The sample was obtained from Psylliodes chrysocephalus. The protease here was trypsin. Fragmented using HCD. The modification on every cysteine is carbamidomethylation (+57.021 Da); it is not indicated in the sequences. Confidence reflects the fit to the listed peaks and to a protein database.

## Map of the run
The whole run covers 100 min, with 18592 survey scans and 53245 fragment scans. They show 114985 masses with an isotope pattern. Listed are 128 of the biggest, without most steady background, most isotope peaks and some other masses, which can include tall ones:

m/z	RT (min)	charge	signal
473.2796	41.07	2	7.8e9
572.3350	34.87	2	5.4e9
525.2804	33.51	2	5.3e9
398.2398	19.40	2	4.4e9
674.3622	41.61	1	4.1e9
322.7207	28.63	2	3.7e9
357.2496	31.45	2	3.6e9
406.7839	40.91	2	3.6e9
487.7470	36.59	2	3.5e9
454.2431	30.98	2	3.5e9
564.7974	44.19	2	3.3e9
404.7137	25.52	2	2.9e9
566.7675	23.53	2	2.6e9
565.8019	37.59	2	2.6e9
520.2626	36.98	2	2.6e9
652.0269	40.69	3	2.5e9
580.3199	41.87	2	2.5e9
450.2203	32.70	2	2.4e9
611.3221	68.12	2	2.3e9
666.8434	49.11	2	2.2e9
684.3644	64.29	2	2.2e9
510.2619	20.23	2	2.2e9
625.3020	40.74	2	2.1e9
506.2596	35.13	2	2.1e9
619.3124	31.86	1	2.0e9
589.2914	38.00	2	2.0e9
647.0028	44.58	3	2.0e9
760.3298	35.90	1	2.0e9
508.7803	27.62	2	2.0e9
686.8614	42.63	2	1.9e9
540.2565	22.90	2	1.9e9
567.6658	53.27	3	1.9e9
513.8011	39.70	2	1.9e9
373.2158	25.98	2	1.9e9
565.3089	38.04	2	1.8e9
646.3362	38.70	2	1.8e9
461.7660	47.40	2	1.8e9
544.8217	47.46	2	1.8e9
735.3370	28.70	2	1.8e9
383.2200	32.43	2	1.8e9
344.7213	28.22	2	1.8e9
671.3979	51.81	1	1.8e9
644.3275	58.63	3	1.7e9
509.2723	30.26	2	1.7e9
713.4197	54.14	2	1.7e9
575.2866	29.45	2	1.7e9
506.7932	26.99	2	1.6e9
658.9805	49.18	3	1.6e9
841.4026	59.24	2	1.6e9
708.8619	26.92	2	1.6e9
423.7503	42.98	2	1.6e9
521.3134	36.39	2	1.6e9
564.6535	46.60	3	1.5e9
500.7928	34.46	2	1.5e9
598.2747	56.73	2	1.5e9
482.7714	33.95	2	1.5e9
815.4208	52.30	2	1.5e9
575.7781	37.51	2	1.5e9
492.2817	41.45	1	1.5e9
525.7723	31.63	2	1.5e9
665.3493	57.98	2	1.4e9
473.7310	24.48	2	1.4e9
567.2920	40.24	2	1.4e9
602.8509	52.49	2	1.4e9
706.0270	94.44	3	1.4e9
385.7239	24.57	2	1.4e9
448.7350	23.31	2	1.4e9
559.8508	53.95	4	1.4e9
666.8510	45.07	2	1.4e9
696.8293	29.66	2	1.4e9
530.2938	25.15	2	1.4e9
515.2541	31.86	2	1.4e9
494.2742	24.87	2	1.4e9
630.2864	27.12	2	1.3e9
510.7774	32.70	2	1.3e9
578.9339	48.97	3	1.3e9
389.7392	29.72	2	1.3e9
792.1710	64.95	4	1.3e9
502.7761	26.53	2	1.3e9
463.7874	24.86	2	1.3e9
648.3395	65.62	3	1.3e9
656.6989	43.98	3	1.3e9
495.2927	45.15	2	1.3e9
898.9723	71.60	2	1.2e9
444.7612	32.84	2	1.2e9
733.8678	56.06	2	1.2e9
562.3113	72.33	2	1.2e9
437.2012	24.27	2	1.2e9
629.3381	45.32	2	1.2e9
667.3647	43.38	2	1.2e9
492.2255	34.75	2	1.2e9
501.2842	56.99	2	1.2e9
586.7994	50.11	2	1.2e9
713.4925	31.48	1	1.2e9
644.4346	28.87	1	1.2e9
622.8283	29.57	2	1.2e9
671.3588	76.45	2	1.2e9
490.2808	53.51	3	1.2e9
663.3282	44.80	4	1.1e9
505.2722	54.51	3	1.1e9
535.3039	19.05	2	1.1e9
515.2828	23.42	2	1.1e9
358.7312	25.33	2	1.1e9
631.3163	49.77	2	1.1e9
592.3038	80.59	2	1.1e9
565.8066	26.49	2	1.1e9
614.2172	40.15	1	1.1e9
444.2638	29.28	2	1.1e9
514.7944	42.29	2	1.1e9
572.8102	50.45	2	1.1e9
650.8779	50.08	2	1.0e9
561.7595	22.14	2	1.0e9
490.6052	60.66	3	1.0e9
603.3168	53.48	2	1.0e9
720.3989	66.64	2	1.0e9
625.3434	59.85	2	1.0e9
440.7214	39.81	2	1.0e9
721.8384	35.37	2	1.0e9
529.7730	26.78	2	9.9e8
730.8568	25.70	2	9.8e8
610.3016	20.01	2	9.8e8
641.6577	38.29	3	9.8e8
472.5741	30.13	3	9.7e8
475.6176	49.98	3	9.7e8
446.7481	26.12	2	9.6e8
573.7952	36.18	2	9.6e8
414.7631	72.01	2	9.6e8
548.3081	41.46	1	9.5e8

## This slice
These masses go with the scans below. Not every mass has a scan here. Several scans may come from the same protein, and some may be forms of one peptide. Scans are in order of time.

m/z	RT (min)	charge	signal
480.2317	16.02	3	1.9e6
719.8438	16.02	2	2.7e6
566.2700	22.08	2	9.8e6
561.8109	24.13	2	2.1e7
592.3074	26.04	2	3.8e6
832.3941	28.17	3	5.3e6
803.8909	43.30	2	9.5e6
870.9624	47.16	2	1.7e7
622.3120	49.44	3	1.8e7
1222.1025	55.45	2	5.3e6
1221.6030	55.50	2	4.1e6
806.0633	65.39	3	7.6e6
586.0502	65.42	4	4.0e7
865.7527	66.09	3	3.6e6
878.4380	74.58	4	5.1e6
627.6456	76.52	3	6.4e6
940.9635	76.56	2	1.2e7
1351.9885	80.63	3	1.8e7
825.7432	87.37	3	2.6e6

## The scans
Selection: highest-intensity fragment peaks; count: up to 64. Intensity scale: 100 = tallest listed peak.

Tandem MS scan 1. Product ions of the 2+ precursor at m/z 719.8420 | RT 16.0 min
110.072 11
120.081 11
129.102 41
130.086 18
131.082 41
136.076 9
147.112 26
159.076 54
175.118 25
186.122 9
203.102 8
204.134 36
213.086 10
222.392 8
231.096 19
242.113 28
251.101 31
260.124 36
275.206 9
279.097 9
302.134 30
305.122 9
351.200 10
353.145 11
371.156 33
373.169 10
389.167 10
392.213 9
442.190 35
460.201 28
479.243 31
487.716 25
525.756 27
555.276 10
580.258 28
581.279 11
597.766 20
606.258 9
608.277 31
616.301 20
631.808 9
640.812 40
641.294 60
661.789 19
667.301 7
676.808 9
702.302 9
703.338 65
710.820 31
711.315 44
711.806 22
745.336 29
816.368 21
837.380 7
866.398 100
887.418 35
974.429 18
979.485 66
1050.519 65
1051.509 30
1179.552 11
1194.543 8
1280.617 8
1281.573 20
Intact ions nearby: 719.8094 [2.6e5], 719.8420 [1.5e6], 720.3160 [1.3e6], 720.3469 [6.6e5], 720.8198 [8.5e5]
Match: SATEALYSHSGSTK
Confidence: 0.99
Other candidates: none
Peak assignments: 110.072 imm H | 129.102 y1-H2O | 130.086 y1-NH3 | 131.082 a2 | 136.076 imm Y | 147.112 y1 | 159.076 b2 | 203.102 int(TE-CO) | 213.086 int(TE-H2O) | 231.096 int(TE) | 242.113 b3-H2O | 251.101 int(YS) | 260.124 b3 | 302.134 int(ATE) | 371.156 b4-H2O | 373.169 int(ATEA) | 389.167 b4 | 392.213 y4 | 442.190 b5-H2O | 460.201 b5 | 479.243 y5 | 525.756 y10++ | 555.276 b6-H2O | 581.279 y11-H2O++ | 616.301 y6 | 631.808 y12-H2O++ | 640.812 y12++ | 703.338 y7 | 866.398 y8 | 979.485 y9 | 1050.519 y10 | 1179.552 y11 | 1280.617 y12

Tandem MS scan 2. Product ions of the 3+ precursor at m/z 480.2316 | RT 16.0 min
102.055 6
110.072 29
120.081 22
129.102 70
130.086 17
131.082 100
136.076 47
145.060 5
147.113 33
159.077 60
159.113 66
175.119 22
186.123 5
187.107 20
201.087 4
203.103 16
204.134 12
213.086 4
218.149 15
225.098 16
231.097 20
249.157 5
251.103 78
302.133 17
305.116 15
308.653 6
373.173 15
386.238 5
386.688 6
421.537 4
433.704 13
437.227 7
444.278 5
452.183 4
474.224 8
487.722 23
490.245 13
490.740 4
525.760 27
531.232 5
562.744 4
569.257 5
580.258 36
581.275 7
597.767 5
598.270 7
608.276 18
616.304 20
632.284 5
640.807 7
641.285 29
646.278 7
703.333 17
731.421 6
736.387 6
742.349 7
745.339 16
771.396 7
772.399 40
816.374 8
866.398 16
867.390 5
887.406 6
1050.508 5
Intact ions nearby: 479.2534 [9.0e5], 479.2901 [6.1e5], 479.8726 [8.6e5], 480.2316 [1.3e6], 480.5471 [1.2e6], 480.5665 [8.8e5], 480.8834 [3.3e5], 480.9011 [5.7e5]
Same neutral mass as scan 1, in a different charge state and at about the same time. Recurring here: that scan's b2, y1, y6, y7, y8, y10, y10++ and y12++.
Match: SATEALYSHSGSTK
Confidence: 0.99
Other candidates: none
Peak assignments: 102.055 imm E | 110.072 imm H | 129.102 y1-H2O | 130.086 y1-NH3 | 131.082 a2 | 136.076 imm Y | 147.113 y1 | 159.077 b2 | 302.133 int(ATE) | 308.653 y6++ | 373.173 int(ATEA) | 433.704 y8++ | 474.224 precursor-H2O+++ | 490.245 y9++ | 525.760 y10++ | 581.275 y11-H2O++ | 616.304 y6 | 632.284 y12-NH3++ | 640.807 y12++ | 703.333 y7 | 866.398 y8 | 1050.508 y10

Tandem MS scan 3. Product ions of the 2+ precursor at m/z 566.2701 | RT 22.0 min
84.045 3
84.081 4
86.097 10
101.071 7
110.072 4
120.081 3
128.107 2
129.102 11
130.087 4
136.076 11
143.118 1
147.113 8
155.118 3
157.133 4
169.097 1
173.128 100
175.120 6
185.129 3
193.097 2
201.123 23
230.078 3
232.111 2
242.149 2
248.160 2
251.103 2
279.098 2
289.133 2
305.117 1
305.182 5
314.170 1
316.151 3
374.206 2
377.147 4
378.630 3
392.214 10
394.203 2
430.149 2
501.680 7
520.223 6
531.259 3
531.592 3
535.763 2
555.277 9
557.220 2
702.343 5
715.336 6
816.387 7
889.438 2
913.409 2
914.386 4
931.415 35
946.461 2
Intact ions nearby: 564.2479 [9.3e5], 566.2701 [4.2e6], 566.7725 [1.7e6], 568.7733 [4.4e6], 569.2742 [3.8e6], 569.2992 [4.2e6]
Match: TVDNFYSGTK
Confidence: 0.99
Other candidates: none
Peak assignments: 84.081 imm K-NH3 | 120.081 imm F | 129.102 y1-H2O | 130.087 y1-NH3 | 136.076 imm Y | 147.113 y1 | 173.128 a2 | 201.123 b2 | 230.078 int(DN) | 248.160 y2 | 251.103 int(YS) | 305.182 y3 | 316.151 b3 | 374.206 y4-H2O | 377.147 int(DNF) | 392.214 y4 | 555.277 y5 | 702.343 y6 | 816.387 y7 | 913.409 y8-H2O | 914.386 y8-NH3 | 931.415 y8

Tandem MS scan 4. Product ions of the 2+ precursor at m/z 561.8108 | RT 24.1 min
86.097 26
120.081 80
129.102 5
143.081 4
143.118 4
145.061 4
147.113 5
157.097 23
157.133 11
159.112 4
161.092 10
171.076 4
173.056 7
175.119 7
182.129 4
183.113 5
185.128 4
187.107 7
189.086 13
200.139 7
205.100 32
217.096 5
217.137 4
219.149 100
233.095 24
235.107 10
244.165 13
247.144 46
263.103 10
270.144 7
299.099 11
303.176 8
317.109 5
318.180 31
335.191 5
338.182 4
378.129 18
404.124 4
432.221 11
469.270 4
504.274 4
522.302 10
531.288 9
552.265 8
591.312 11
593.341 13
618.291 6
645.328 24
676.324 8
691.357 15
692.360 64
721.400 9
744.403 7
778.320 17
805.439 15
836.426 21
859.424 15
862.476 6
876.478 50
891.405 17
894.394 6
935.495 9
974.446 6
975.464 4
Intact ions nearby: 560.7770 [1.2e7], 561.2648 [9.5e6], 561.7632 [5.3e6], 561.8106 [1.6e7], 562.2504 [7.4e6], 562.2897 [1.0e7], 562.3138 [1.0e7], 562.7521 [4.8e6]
Match: FVAITSTNAAK
Confidence: 0.99
Other candidates: none
Peak assignments: 86.097 imm L/I | 120.081 imm F | 129.102 y1-H2O | 143.081 int(AA) | 147.113 y1 | 157.133 int(AI-CO) | 185.128 int(AI) | 200.139 y2-H2O | 219.149 a2 | 247.144 b2 | 318.180 b3 | 504.274 y5 | 591.312 y6 | 692.360 y7 | 805.439 y8 | 876.478 y9
Probable second peptide in the scan: TSVDQAALYR (2+, m/z 562.29): 175.119 y1 | 189.086 b2 | 338.182 y2 | 522.302 y4 | 593.341 y5 | 721.400 y6 | 836.426 y7 | 935.495 y8

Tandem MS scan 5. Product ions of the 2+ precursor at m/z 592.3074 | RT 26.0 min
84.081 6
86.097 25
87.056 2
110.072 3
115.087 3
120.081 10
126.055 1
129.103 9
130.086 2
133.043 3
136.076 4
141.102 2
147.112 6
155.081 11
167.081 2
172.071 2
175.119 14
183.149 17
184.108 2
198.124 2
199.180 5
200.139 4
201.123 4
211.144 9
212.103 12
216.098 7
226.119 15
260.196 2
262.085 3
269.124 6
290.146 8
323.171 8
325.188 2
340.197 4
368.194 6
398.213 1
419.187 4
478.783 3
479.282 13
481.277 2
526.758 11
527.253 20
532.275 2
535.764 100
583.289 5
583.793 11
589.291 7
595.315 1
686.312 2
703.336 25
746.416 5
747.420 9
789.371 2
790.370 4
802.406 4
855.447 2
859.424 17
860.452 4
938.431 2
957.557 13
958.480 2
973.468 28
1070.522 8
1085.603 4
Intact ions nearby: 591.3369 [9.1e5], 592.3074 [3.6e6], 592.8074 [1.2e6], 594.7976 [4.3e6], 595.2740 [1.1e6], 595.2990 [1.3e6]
Match: IPNGVNGLEDR
Confidence: 0.99
Other candidates: none
Peak assignments: 86.097 imm L/I | 87.056 imm N | 172.071 int(NG) | 175.119 y1 | 183.149 a2 | 184.108 int(PN-CO) | 211.144 b2 | 212.103 int(PN) | 269.124 int(PNG) | 290.146 y2 | 325.188 b3 | 368.194 int(PNGV) | 419.187 y3 | 481.277 b5 | 526.758 y10-H2O++ | 527.253 y10-NH3++ | 532.275 y4 | 535.764 y10++ | 583.793 precursor-NH3++ | 589.291 y5 | 595.315 b6 | 686.312 y6-NH3 | 703.336 y6 | 747.420 b8-H2O | 802.406 y7 | 859.424 y8 | 973.468 y9 | 1070.522 y10

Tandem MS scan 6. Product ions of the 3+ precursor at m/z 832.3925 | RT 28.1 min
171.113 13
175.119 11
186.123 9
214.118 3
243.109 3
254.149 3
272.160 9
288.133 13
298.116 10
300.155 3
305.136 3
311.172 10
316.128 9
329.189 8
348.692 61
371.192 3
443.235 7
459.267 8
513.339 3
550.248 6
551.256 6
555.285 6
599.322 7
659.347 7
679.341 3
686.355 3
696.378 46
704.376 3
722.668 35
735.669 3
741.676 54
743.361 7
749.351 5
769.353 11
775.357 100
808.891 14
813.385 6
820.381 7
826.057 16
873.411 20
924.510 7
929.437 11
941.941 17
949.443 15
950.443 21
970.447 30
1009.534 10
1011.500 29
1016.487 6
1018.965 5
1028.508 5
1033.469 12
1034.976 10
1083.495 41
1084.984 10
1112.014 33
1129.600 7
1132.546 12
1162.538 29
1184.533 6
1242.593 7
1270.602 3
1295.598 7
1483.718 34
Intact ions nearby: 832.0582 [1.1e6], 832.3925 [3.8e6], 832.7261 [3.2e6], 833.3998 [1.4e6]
Match: GITGPEGHEMSRPEEVEAEAVNR as its M+1 isotope
Confidence: 0.99
Other candidates: none
Peak assignments: 171.113 b2 | 175.119 y1 | 254.149 b3-H2O | 272.160 b3 | 300.155 int(VEA) | 311.172 b4-H2O | 371.192 int(AEAV) | 459.267 y4 | 555.285 b6 | 659.347 y6 | 741.676 y20+++ | 743.361 y13++ | 749.351 b8 | 775.357 y21+++ | 808.891 y14++ | 826.057 precursor-H2O+++ | 873.411 y15++ | 941.941 y16++ | 970.447 y17++ | 1016.487 y9 | 1034.976 y18++ | 1083.495 y19++ | 1112.014 y20++ | 1162.538 y21++ | 1242.593 y11

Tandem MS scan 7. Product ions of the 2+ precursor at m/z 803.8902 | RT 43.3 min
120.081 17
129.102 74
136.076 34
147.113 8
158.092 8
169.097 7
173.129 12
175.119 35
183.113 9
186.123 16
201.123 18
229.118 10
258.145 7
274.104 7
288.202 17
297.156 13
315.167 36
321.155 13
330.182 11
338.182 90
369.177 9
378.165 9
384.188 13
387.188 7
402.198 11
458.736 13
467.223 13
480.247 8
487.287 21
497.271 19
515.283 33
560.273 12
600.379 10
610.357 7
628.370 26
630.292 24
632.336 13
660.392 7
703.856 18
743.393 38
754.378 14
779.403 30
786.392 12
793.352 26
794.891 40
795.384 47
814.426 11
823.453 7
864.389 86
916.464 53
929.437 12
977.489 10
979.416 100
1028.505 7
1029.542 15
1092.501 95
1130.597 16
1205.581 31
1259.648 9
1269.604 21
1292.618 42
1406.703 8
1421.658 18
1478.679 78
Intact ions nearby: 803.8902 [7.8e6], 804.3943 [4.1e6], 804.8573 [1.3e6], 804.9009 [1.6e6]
Match: KGESLLDAYYEYR
Confidence: 0.99
Other candidates: none
Peak assignments: 136.076 imm Y | 158.092 y1-NH3 | 169.097 b2-NH3 | 173.129 int(SL-CO) | 175.119 y1 | 183.113 int(SL-H2O) | 186.123 b2 | 201.123 int(SL) | 229.118 int(LD) | 274.104 int(GES) | 297.156 b3-H2O | 315.167 b3 | 321.155 y2-NH3 | 338.182 y2 | 384.188 b4-H2O | 387.188 int(GESL) | 402.198 b4 | 467.223 y3 | 480.247 b9-H2O++ | 487.287 a5 | 497.271 b5-H2O | 515.283 b5 | 610.357 b6-H2O | 628.370 b6 | 630.292 y4 | 743.393 b7 | 793.352 y5 | 794.891 precursor-H2O++ | 795.384 precursor-NH3++ | 814.426 b8 | 864.389 y6 | 977.489 b9 | 979.416 y7 | 1092.501 y8 | 1205.581 y9 | 1269.604 b11 | 1292.618 y10 | 1421.658 y11 | 1478.679 y12

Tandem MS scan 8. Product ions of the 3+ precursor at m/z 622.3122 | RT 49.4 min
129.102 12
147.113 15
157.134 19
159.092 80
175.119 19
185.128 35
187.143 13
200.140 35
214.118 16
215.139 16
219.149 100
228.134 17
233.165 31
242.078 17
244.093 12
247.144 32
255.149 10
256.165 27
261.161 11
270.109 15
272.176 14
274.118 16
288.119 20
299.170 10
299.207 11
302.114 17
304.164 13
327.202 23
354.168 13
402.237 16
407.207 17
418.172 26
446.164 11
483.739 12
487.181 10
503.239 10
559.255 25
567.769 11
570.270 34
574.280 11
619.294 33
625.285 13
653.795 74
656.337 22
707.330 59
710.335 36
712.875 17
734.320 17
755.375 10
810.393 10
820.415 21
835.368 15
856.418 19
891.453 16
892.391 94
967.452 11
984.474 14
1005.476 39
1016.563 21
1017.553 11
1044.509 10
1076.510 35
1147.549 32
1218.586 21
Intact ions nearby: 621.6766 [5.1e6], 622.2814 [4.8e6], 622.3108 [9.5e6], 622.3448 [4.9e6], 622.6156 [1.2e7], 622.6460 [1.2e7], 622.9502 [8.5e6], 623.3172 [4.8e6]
Match: VFGETLAAALGTDGSHYR
Confidence: 0.99
Other candidates: none
Peak assignments: 175.119 y1 | 214.118 int(AAA) | 219.149 a2 | 247.144 b2 | 256.165 int(LAA) | 270.109 int(GET-H2O) | 288.119 int(GET) | 304.164 b3 | 327.202 int(LAAA) | 503.239 y9++ | 574.280 y11++ | 619.294 y5 | 734.320 y6 | 755.375 b16-H2O++ | 835.368 y7 | 892.391 y8 | 1005.476 y9 | 1076.510 y10 | 1147.549 y11 | 1218.586 y12

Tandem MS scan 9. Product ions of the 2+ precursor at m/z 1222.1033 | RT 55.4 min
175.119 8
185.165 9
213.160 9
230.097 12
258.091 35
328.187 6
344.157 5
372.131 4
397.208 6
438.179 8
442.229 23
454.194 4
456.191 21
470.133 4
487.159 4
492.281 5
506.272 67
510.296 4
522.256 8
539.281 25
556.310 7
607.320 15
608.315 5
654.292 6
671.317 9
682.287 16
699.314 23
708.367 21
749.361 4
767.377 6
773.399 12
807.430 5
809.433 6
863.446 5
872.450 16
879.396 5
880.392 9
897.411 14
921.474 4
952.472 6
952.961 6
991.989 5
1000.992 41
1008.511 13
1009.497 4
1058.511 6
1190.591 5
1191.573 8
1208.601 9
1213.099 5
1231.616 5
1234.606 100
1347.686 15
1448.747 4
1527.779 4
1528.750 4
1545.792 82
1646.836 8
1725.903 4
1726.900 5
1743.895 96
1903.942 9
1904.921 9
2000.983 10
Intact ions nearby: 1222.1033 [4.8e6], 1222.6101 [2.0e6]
Match: LVDNPCPTPTLPESNVTTPSFR as its M+1 isotope
Confidence: 0.99
Other candidates: none
Peak assignments: 175.119 y1 | 185.165 a2 | 213.160 b2 | 230.097 int(PC-CO) | 258.091 int(PC) | 328.187 b3 | 372.131 int(NPC) | 397.208 int(PTPT) | 442.229 b4 | 456.191 int(PCPT) | 487.159 int(DNPC) | 506.272 y4 | 510.296 int(PTPTL) | 522.256 b5-NH3 | 539.281 b5 | 607.320 y5 | 654.292 int(PCPTPT) | 671.317 a6 | 682.287 b6-NH3 | 699.314 b6 | 708.367 y6 | 773.399 y14++ | 807.430 y7 | 863.446 y16-H2O++ | 872.450 y16++ | 879.396 b8-H2O | 880.392 b8-NH3 | 897.411 b8 | 921.474 y8 | 952.472 y17++ | 991.989 y18-H2O++ | 1000.992 y18++ | 1008.511 y9 | 1190.591 b11-H2O | 1191.573 b11-NH3 | 1208.601 b11 | 1213.099 precursor-NH3++ | 1234.606 y11 | 1347.686 y12 | 1448.747 y13 | 1527.779 y14-H2O | 1545.792 y14 | 1646.836 y15 | 1743.895 y16 | 2000.983 y18

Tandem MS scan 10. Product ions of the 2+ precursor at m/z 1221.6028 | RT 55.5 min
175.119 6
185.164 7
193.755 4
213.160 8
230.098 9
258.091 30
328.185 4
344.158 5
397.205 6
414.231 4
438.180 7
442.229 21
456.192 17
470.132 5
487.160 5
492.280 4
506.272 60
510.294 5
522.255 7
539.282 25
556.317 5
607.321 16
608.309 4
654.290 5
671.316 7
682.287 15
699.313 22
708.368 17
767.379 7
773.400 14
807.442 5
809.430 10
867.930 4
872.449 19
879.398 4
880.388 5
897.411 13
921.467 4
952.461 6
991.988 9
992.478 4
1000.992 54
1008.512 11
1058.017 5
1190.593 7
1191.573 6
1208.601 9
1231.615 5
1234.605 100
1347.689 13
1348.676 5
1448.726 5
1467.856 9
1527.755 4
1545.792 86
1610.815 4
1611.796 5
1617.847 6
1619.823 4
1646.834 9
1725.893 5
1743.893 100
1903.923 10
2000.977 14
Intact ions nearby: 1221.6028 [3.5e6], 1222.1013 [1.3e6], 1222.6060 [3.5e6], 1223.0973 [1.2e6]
Match: LVDNPCPTPTLPESNVTTPSFR
Confidence: 0.99
Other candidates: none
Peak assignments: 175.119 y1 | 185.164 a2 | 213.160 b2 | 230.098 int(PC-CO) | 258.091 int(PC) | 328.185 b3 | 397.205 int(PTPT) | 442.229 b4 | 456.192 int(PCPT) | 487.160 int(DNPC) | 506.272 y4 | 510.294 int(PTPTL) | 522.255 b5-NH3 | 539.282 b5 | 607.321 y5 | 654.290 int(PCPTPT) | 671.316 a6 | 682.287 b6-NH3 | 699.313 b6 | 708.368 y6 | 773.400 y14++ | 807.442 y7 | 872.449 y16++ | 879.398 b8-H2O | 880.388 b8-NH3 | 897.411 b8 | 952.461 y17++ | 991.988 y18-H2O++ | 992.478 y18-NH3++ | 1000.992 y18++ | 1008.512 y9 | 1058.017 y19++ | 1190.593 b11-H2O | 1191.573 b11-NH3 | 1208.601 b11 | 1234.605 y11 | 1347.689 y12 | 1448.726 y13 | 1545.792 y14 | 1646.834 y15 | 1725.893 y16-H2O | 1743.893 y16 | 1903.923 y17 | 2000.977 y18

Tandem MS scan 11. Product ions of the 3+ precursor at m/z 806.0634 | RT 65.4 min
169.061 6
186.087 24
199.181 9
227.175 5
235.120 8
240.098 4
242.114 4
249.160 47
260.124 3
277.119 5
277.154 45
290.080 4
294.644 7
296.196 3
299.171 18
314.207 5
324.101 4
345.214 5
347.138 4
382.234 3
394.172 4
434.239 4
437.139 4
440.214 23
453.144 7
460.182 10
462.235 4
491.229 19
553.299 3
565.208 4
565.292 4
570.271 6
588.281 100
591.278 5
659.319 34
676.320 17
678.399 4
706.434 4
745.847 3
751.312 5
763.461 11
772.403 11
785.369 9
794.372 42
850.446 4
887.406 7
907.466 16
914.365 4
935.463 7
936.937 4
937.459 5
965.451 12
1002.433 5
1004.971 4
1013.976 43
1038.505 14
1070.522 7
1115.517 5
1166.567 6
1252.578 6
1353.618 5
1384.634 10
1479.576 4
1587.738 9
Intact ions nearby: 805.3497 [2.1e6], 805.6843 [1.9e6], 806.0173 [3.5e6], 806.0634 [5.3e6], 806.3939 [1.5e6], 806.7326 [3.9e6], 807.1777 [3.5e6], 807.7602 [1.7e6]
Match: YILPGGIDPHTHLDFEFMGTR
Confidence: 0.99
Other candidates: none
Peak assignments: 249.160 a2 | 277.154 b2 | 440.214 int(PGGID) | 676.320 y18+++ | 745.847 y12++ | 785.369 y13-H2O++ | 794.372 y13++ | 887.406 y7 | 936.937 y16++ | 965.451 y17++ | 1002.433 y8 | 1004.971 y18-H2O++ | 1013.976 y18++ | 1070.522 y19++ | 1115.517 y9 | 1252.578 y10 | 1353.618 y11 | 1587.738 y13
Probable second peptide in the scan: GQLYCEYCFEQYLAPPCSK (3+, m/z 805.01): 186.087 b2 | 299.171 b3 | 394.172 y3 | 462.235 b4 | 491.229 y4 | 588.281 y5 | 659.319 y6 | 751.312 b6 | 772.403 y7 | 914.365 b7 | 935.463 y8

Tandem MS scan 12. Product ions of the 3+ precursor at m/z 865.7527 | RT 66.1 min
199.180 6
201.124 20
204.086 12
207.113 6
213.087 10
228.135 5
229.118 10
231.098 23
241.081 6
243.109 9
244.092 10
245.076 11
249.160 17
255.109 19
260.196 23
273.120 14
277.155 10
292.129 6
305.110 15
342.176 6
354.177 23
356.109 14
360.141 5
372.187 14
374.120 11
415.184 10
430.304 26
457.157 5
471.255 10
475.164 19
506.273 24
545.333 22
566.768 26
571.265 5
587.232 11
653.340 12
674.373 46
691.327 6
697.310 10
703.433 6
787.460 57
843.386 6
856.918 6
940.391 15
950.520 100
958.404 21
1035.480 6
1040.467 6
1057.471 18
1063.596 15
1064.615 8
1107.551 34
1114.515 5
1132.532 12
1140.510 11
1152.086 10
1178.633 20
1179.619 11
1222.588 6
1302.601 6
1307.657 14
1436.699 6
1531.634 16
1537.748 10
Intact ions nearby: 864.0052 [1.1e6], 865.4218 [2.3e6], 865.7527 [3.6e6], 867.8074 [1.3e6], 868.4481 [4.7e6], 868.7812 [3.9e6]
Match: NGTVVNEEDVTEEDIYIEDGIIK as its M+1 isotope
Confidence: 0.99
Other candidates: none
Peak assignments: 201.124 int(TV) | 213.087 int(TE-H2O) | 229.118 int(DI) | 231.098 int(TE) | 244.092 int(NE) | 245.076 int(ED) | 249.160 int(IY-CO) | 255.109 b3-H2O | 260.196 y2 | 273.120 b3 | 277.155 int(IY) | 354.177 b4-H2O | 356.109 int(EED-H2O) | 360.141 int(TEE) | 372.187 b4 | 374.120 int(EED) | 415.184 int(IEDG) | 430.304 y4 | 471.255 b5 | 475.164 int(TEED) | 545.333 y5 | 674.373 y6 | 697.310 b7-NH3 | 787.460 y7 | 843.386 b8 | 940.391 b9-H2O | 950.520 y8 | 958.404 b9 | 1040.467 b10-NH3 | 1057.471 b10 | 1063.596 y9 | 1140.510 b11-H2O | 1178.633 y10 | 1307.657 y11 | 1436.699 y12 | 1531.634 b14 | 1537.748 y13

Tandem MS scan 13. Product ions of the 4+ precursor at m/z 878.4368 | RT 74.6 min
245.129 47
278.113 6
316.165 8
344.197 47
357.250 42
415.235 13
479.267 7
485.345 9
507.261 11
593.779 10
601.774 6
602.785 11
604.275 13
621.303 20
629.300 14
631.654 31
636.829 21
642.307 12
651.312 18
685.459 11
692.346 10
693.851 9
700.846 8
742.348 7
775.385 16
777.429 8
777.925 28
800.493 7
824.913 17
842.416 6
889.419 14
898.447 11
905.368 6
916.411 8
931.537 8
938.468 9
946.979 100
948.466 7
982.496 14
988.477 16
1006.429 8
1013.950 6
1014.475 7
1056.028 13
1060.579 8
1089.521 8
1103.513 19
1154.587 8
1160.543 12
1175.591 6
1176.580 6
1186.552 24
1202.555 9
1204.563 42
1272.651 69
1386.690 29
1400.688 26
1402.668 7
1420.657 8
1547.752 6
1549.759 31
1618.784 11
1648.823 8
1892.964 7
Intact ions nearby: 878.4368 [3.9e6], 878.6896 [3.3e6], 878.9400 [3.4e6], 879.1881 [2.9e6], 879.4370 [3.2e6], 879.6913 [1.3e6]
Match: VVEGYGHFVDTPVFAPFVYNPDEMDSLKPIK
Confidence: 0.99
Other candidates: none
Peak assignments: 245.129 int(PF) | 278.113 int(YN) | 316.165 int(FAP) | 344.197 int(PVF) | 357.250 y3 | 415.235 int(PVFA) | 485.345 y4 | 507.261 int(PFVY) | 593.779 b11-H2O++ | 602.785 b11++ | 621.303 int(PFVYN) | 631.654 y16+++ | 636.829 y11++ | 642.307 b12-H2O++ | 651.312 b12++ | 685.459 y6 | 693.851 y12++ | 700.846 b13++ | 742.348 b7 | 775.385 y13++ | 800.493 y7 | 824.913 y14++ | 889.419 b8 | 898.447 y15++ | 931.537 y8 | 938.468 y16-NH3++ | 946.979 y16++ | 982.496 y17++ | 988.477 b9 | 1056.028 y18++ | 1060.579 y9 | 1103.513 b10 | 1175.591 y10 | 1186.552 b11-H2O | 1204.563 b11 | 1272.651 y11 | 1386.690 y12 | 1400.688 b13 | 1547.752 b14 | 1549.759 y13 | 1618.784 b15 | 1648.823 y14 | 1892.964 y16

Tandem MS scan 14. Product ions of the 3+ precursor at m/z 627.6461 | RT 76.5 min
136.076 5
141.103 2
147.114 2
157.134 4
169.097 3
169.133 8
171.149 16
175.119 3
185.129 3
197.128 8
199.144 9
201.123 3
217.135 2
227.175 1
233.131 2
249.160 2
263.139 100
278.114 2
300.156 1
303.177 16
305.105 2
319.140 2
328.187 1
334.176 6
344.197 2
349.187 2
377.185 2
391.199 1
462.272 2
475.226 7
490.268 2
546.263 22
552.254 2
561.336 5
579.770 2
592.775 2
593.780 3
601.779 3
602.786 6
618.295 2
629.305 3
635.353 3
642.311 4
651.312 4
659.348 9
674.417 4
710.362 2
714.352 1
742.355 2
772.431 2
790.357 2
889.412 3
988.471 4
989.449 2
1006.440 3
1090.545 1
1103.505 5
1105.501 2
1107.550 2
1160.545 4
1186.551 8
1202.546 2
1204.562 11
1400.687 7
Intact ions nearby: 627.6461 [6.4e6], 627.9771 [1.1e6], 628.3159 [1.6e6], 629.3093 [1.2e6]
Against scan 13, the neutral mass is about 1629.80 Da lighter. Recurring here: scan 13's b7, b8, b10, b11, b11++, b12++ and b13.
Match: VVEGYGHFVDTPVFAPF
Confidence: 0.99
Other candidates: none
Peak assignments: 136.076 imm Y | 141.103 int(AP-CO) | 169.097 int(AP) | 169.133 int(PV-CO) | 171.149 a2 | 197.128 int(PV) | 199.144 b2 | 263.139 y2 | 278.114 int(GYG) | 328.187 b3 | 334.176 y3 | 344.197 int(PVF) | 552.254 b10++ | 593.780 b11-H2O++ | 602.786 b11++ | 642.311 b12-H2O++ | 651.312 b12++ | 714.352 a7 | 742.355 b7 | 889.412 b8 | 1103.505 b10 | 1186.551 b11-H2O | 1204.562 b11 | 1400.687 b13

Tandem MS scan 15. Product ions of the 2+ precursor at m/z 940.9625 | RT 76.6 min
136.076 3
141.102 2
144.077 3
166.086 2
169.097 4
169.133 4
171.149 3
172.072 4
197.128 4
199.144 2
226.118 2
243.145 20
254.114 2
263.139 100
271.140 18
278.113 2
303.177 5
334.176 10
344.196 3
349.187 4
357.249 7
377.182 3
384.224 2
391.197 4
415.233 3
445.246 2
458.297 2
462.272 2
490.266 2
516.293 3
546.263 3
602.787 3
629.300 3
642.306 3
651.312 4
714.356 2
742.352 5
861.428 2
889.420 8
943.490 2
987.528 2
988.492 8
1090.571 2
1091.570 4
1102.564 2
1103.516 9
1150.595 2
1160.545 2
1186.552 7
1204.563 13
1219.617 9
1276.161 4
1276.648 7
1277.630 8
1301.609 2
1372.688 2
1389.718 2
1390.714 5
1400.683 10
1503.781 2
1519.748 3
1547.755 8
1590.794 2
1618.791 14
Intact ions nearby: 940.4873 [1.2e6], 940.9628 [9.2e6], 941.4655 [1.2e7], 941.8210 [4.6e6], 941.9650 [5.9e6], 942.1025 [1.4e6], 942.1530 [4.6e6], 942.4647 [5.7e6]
The same neutral mass as scan 14, at another charge and at about the same time. The peaks in common include that scan's b8, b10, b11, b11++, b12++, b13, y2 and y3.
Match: VVEGYGHFVDTPVFAPF
Confidence: 0.99
Other candidates: none
Peak assignments: 136.076 imm Y | 141.102 int(AP-CO) | 166.086 y1 | 169.097 int(AP) | 169.133 int(PV-CO) | 171.149 a2 | 197.128 int(PV) | 199.144 b2 | 263.139 y2 | 278.113 int(GYG) | 334.176 y3 | 344.196 int(PVF) | 415.233 int(PVFA) | 445.246 int(TPVF) | 602.787 b11++ | 642.306 b12-H2O++ | 651.312 b12++ | 714.356 a7 | 742.352 b7 | 861.428 a8 | 889.420 b8 | 988.492 b9 | 1103.516 b10 | 1186.552 b11-H2O | 1204.563 b11 | 1276.648 y11 | 1301.609 b12 | 1372.688 a13 | 1400.683 b13 | 1547.755 b14 | 1590.794 a15 | 1618.791 b15

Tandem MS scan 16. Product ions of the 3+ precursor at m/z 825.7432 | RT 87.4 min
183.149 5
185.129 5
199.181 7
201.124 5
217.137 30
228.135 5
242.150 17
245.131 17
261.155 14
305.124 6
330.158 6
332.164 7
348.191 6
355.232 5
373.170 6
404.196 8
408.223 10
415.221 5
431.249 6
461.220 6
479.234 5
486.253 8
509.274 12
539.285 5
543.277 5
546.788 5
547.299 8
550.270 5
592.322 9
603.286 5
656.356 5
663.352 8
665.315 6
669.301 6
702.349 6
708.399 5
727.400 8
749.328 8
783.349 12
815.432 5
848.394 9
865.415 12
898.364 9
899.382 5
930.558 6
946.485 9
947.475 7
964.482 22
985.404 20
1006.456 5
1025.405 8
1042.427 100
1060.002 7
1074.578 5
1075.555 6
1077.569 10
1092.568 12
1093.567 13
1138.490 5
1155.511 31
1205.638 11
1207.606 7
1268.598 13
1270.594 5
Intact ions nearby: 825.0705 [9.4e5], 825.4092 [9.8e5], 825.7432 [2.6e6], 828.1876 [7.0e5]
Match: LMSFLASDVLQLIGSDNCTFNK as its M+2 isotope
Confidence: 0.99
Other candidates: none
Peak assignments: 185.129 int(LA) | 217.137 a2 | 242.150 int(LQ) | 245.131 b2 | 261.155 y2 | 332.164 b3 | 348.191 int(SFL) | 355.232 int(LQL) | 373.170 int(ASDV) | 408.223 y3 | 415.221 int(SDVL) | 461.220 b4-H2O | 479.234 b4 | 509.274 y4 | 592.322 b5 | 663.352 b6 | 669.301 y5 | 783.349 y6 | 865.415 b8 | 898.364 y7 | 946.485 b9-H2O | 964.482 b9 | 985.404 y8 | 1025.405 y9-NH3 | 1042.427 y9 | 1077.569 b10 | 1138.490 y10-NH3 | 1155.511 y10 | 1205.638 b11 | 1268.598 y11

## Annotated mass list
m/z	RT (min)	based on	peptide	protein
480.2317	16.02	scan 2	SATEALYSHSGSTK	dihydropyrimidinase (A0A9P0CP27)
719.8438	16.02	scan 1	SATEALYSHSGSTK	dihydropyrimidinase (A0A9P0CP27)
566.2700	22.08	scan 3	TVDNFYSGTK	dihydropyrimidinase (A0A9P0CP27)
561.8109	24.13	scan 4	FVAITSTNAAK	dihydropyrimidinase (A0A9P0CP27)
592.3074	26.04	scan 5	IPNGVNGLEDR	dihydropyrimidinase (A0A9P0CP27)
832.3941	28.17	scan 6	GITGPEGHEMSRPEEVEAEAVNR as its M+1 isotope	dihydropyrimidinase (A0A9P0CP27)
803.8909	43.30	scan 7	KGESLLDAYYEYR	dihydropyrimidinase (A0A9P0CP27)
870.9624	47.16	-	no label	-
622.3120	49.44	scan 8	VFGETLAAALGTDGSHYR	dihydropyrimidinase (A0A9P0CP27)
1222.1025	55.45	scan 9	LVDNPCPTPTLPESNVTTPSFR as its M+1 isotope	dihydropyrimidinase (A0A9P0CP27)
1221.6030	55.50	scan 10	LVDNPCPTPTLPESNVTTPSFR	dihydropyrimidinase (A0A9P0CP27)
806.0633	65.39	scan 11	YILPGGIDPHTHLDFEFMGTR	dihydropyrimidinase (A0A9P0CP27)
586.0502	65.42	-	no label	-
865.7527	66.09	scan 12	NGTVVNEEDVTEEDIYIEDGIIK as its M+1 isotope	dihydropyrimidinase (A0A9P0CP27)
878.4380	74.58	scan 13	VVEGYGHFVDTPVFAPFVYNPDEMDSLKPIK	dihydropyrimidinase (A0A9P0CP27)
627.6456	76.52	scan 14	VVEGYGHFVDTPVFAPF	dihydropyrimidinase (A0A9P0CP27)
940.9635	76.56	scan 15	VVEGYGHFVDTPVFAPF	dihydropyrimidinase (A0A9P0CP27)
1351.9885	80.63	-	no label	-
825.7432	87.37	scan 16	LMSFLASDVLQLIGSDNCTFNK as its M+2 isotope	a variant or close relative of dihydropyrimidinase (A0A9P0CP27)

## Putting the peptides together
- Scans 1, 2, 3, 4, 5, 6, 7, 8, 9, 10, 11, 12, 13, 14, 15 and 16: 13 peptides of dihydropyrimidinase (PSYICH_LOCUS6754, A0A9P0CP27) or of its close relatives.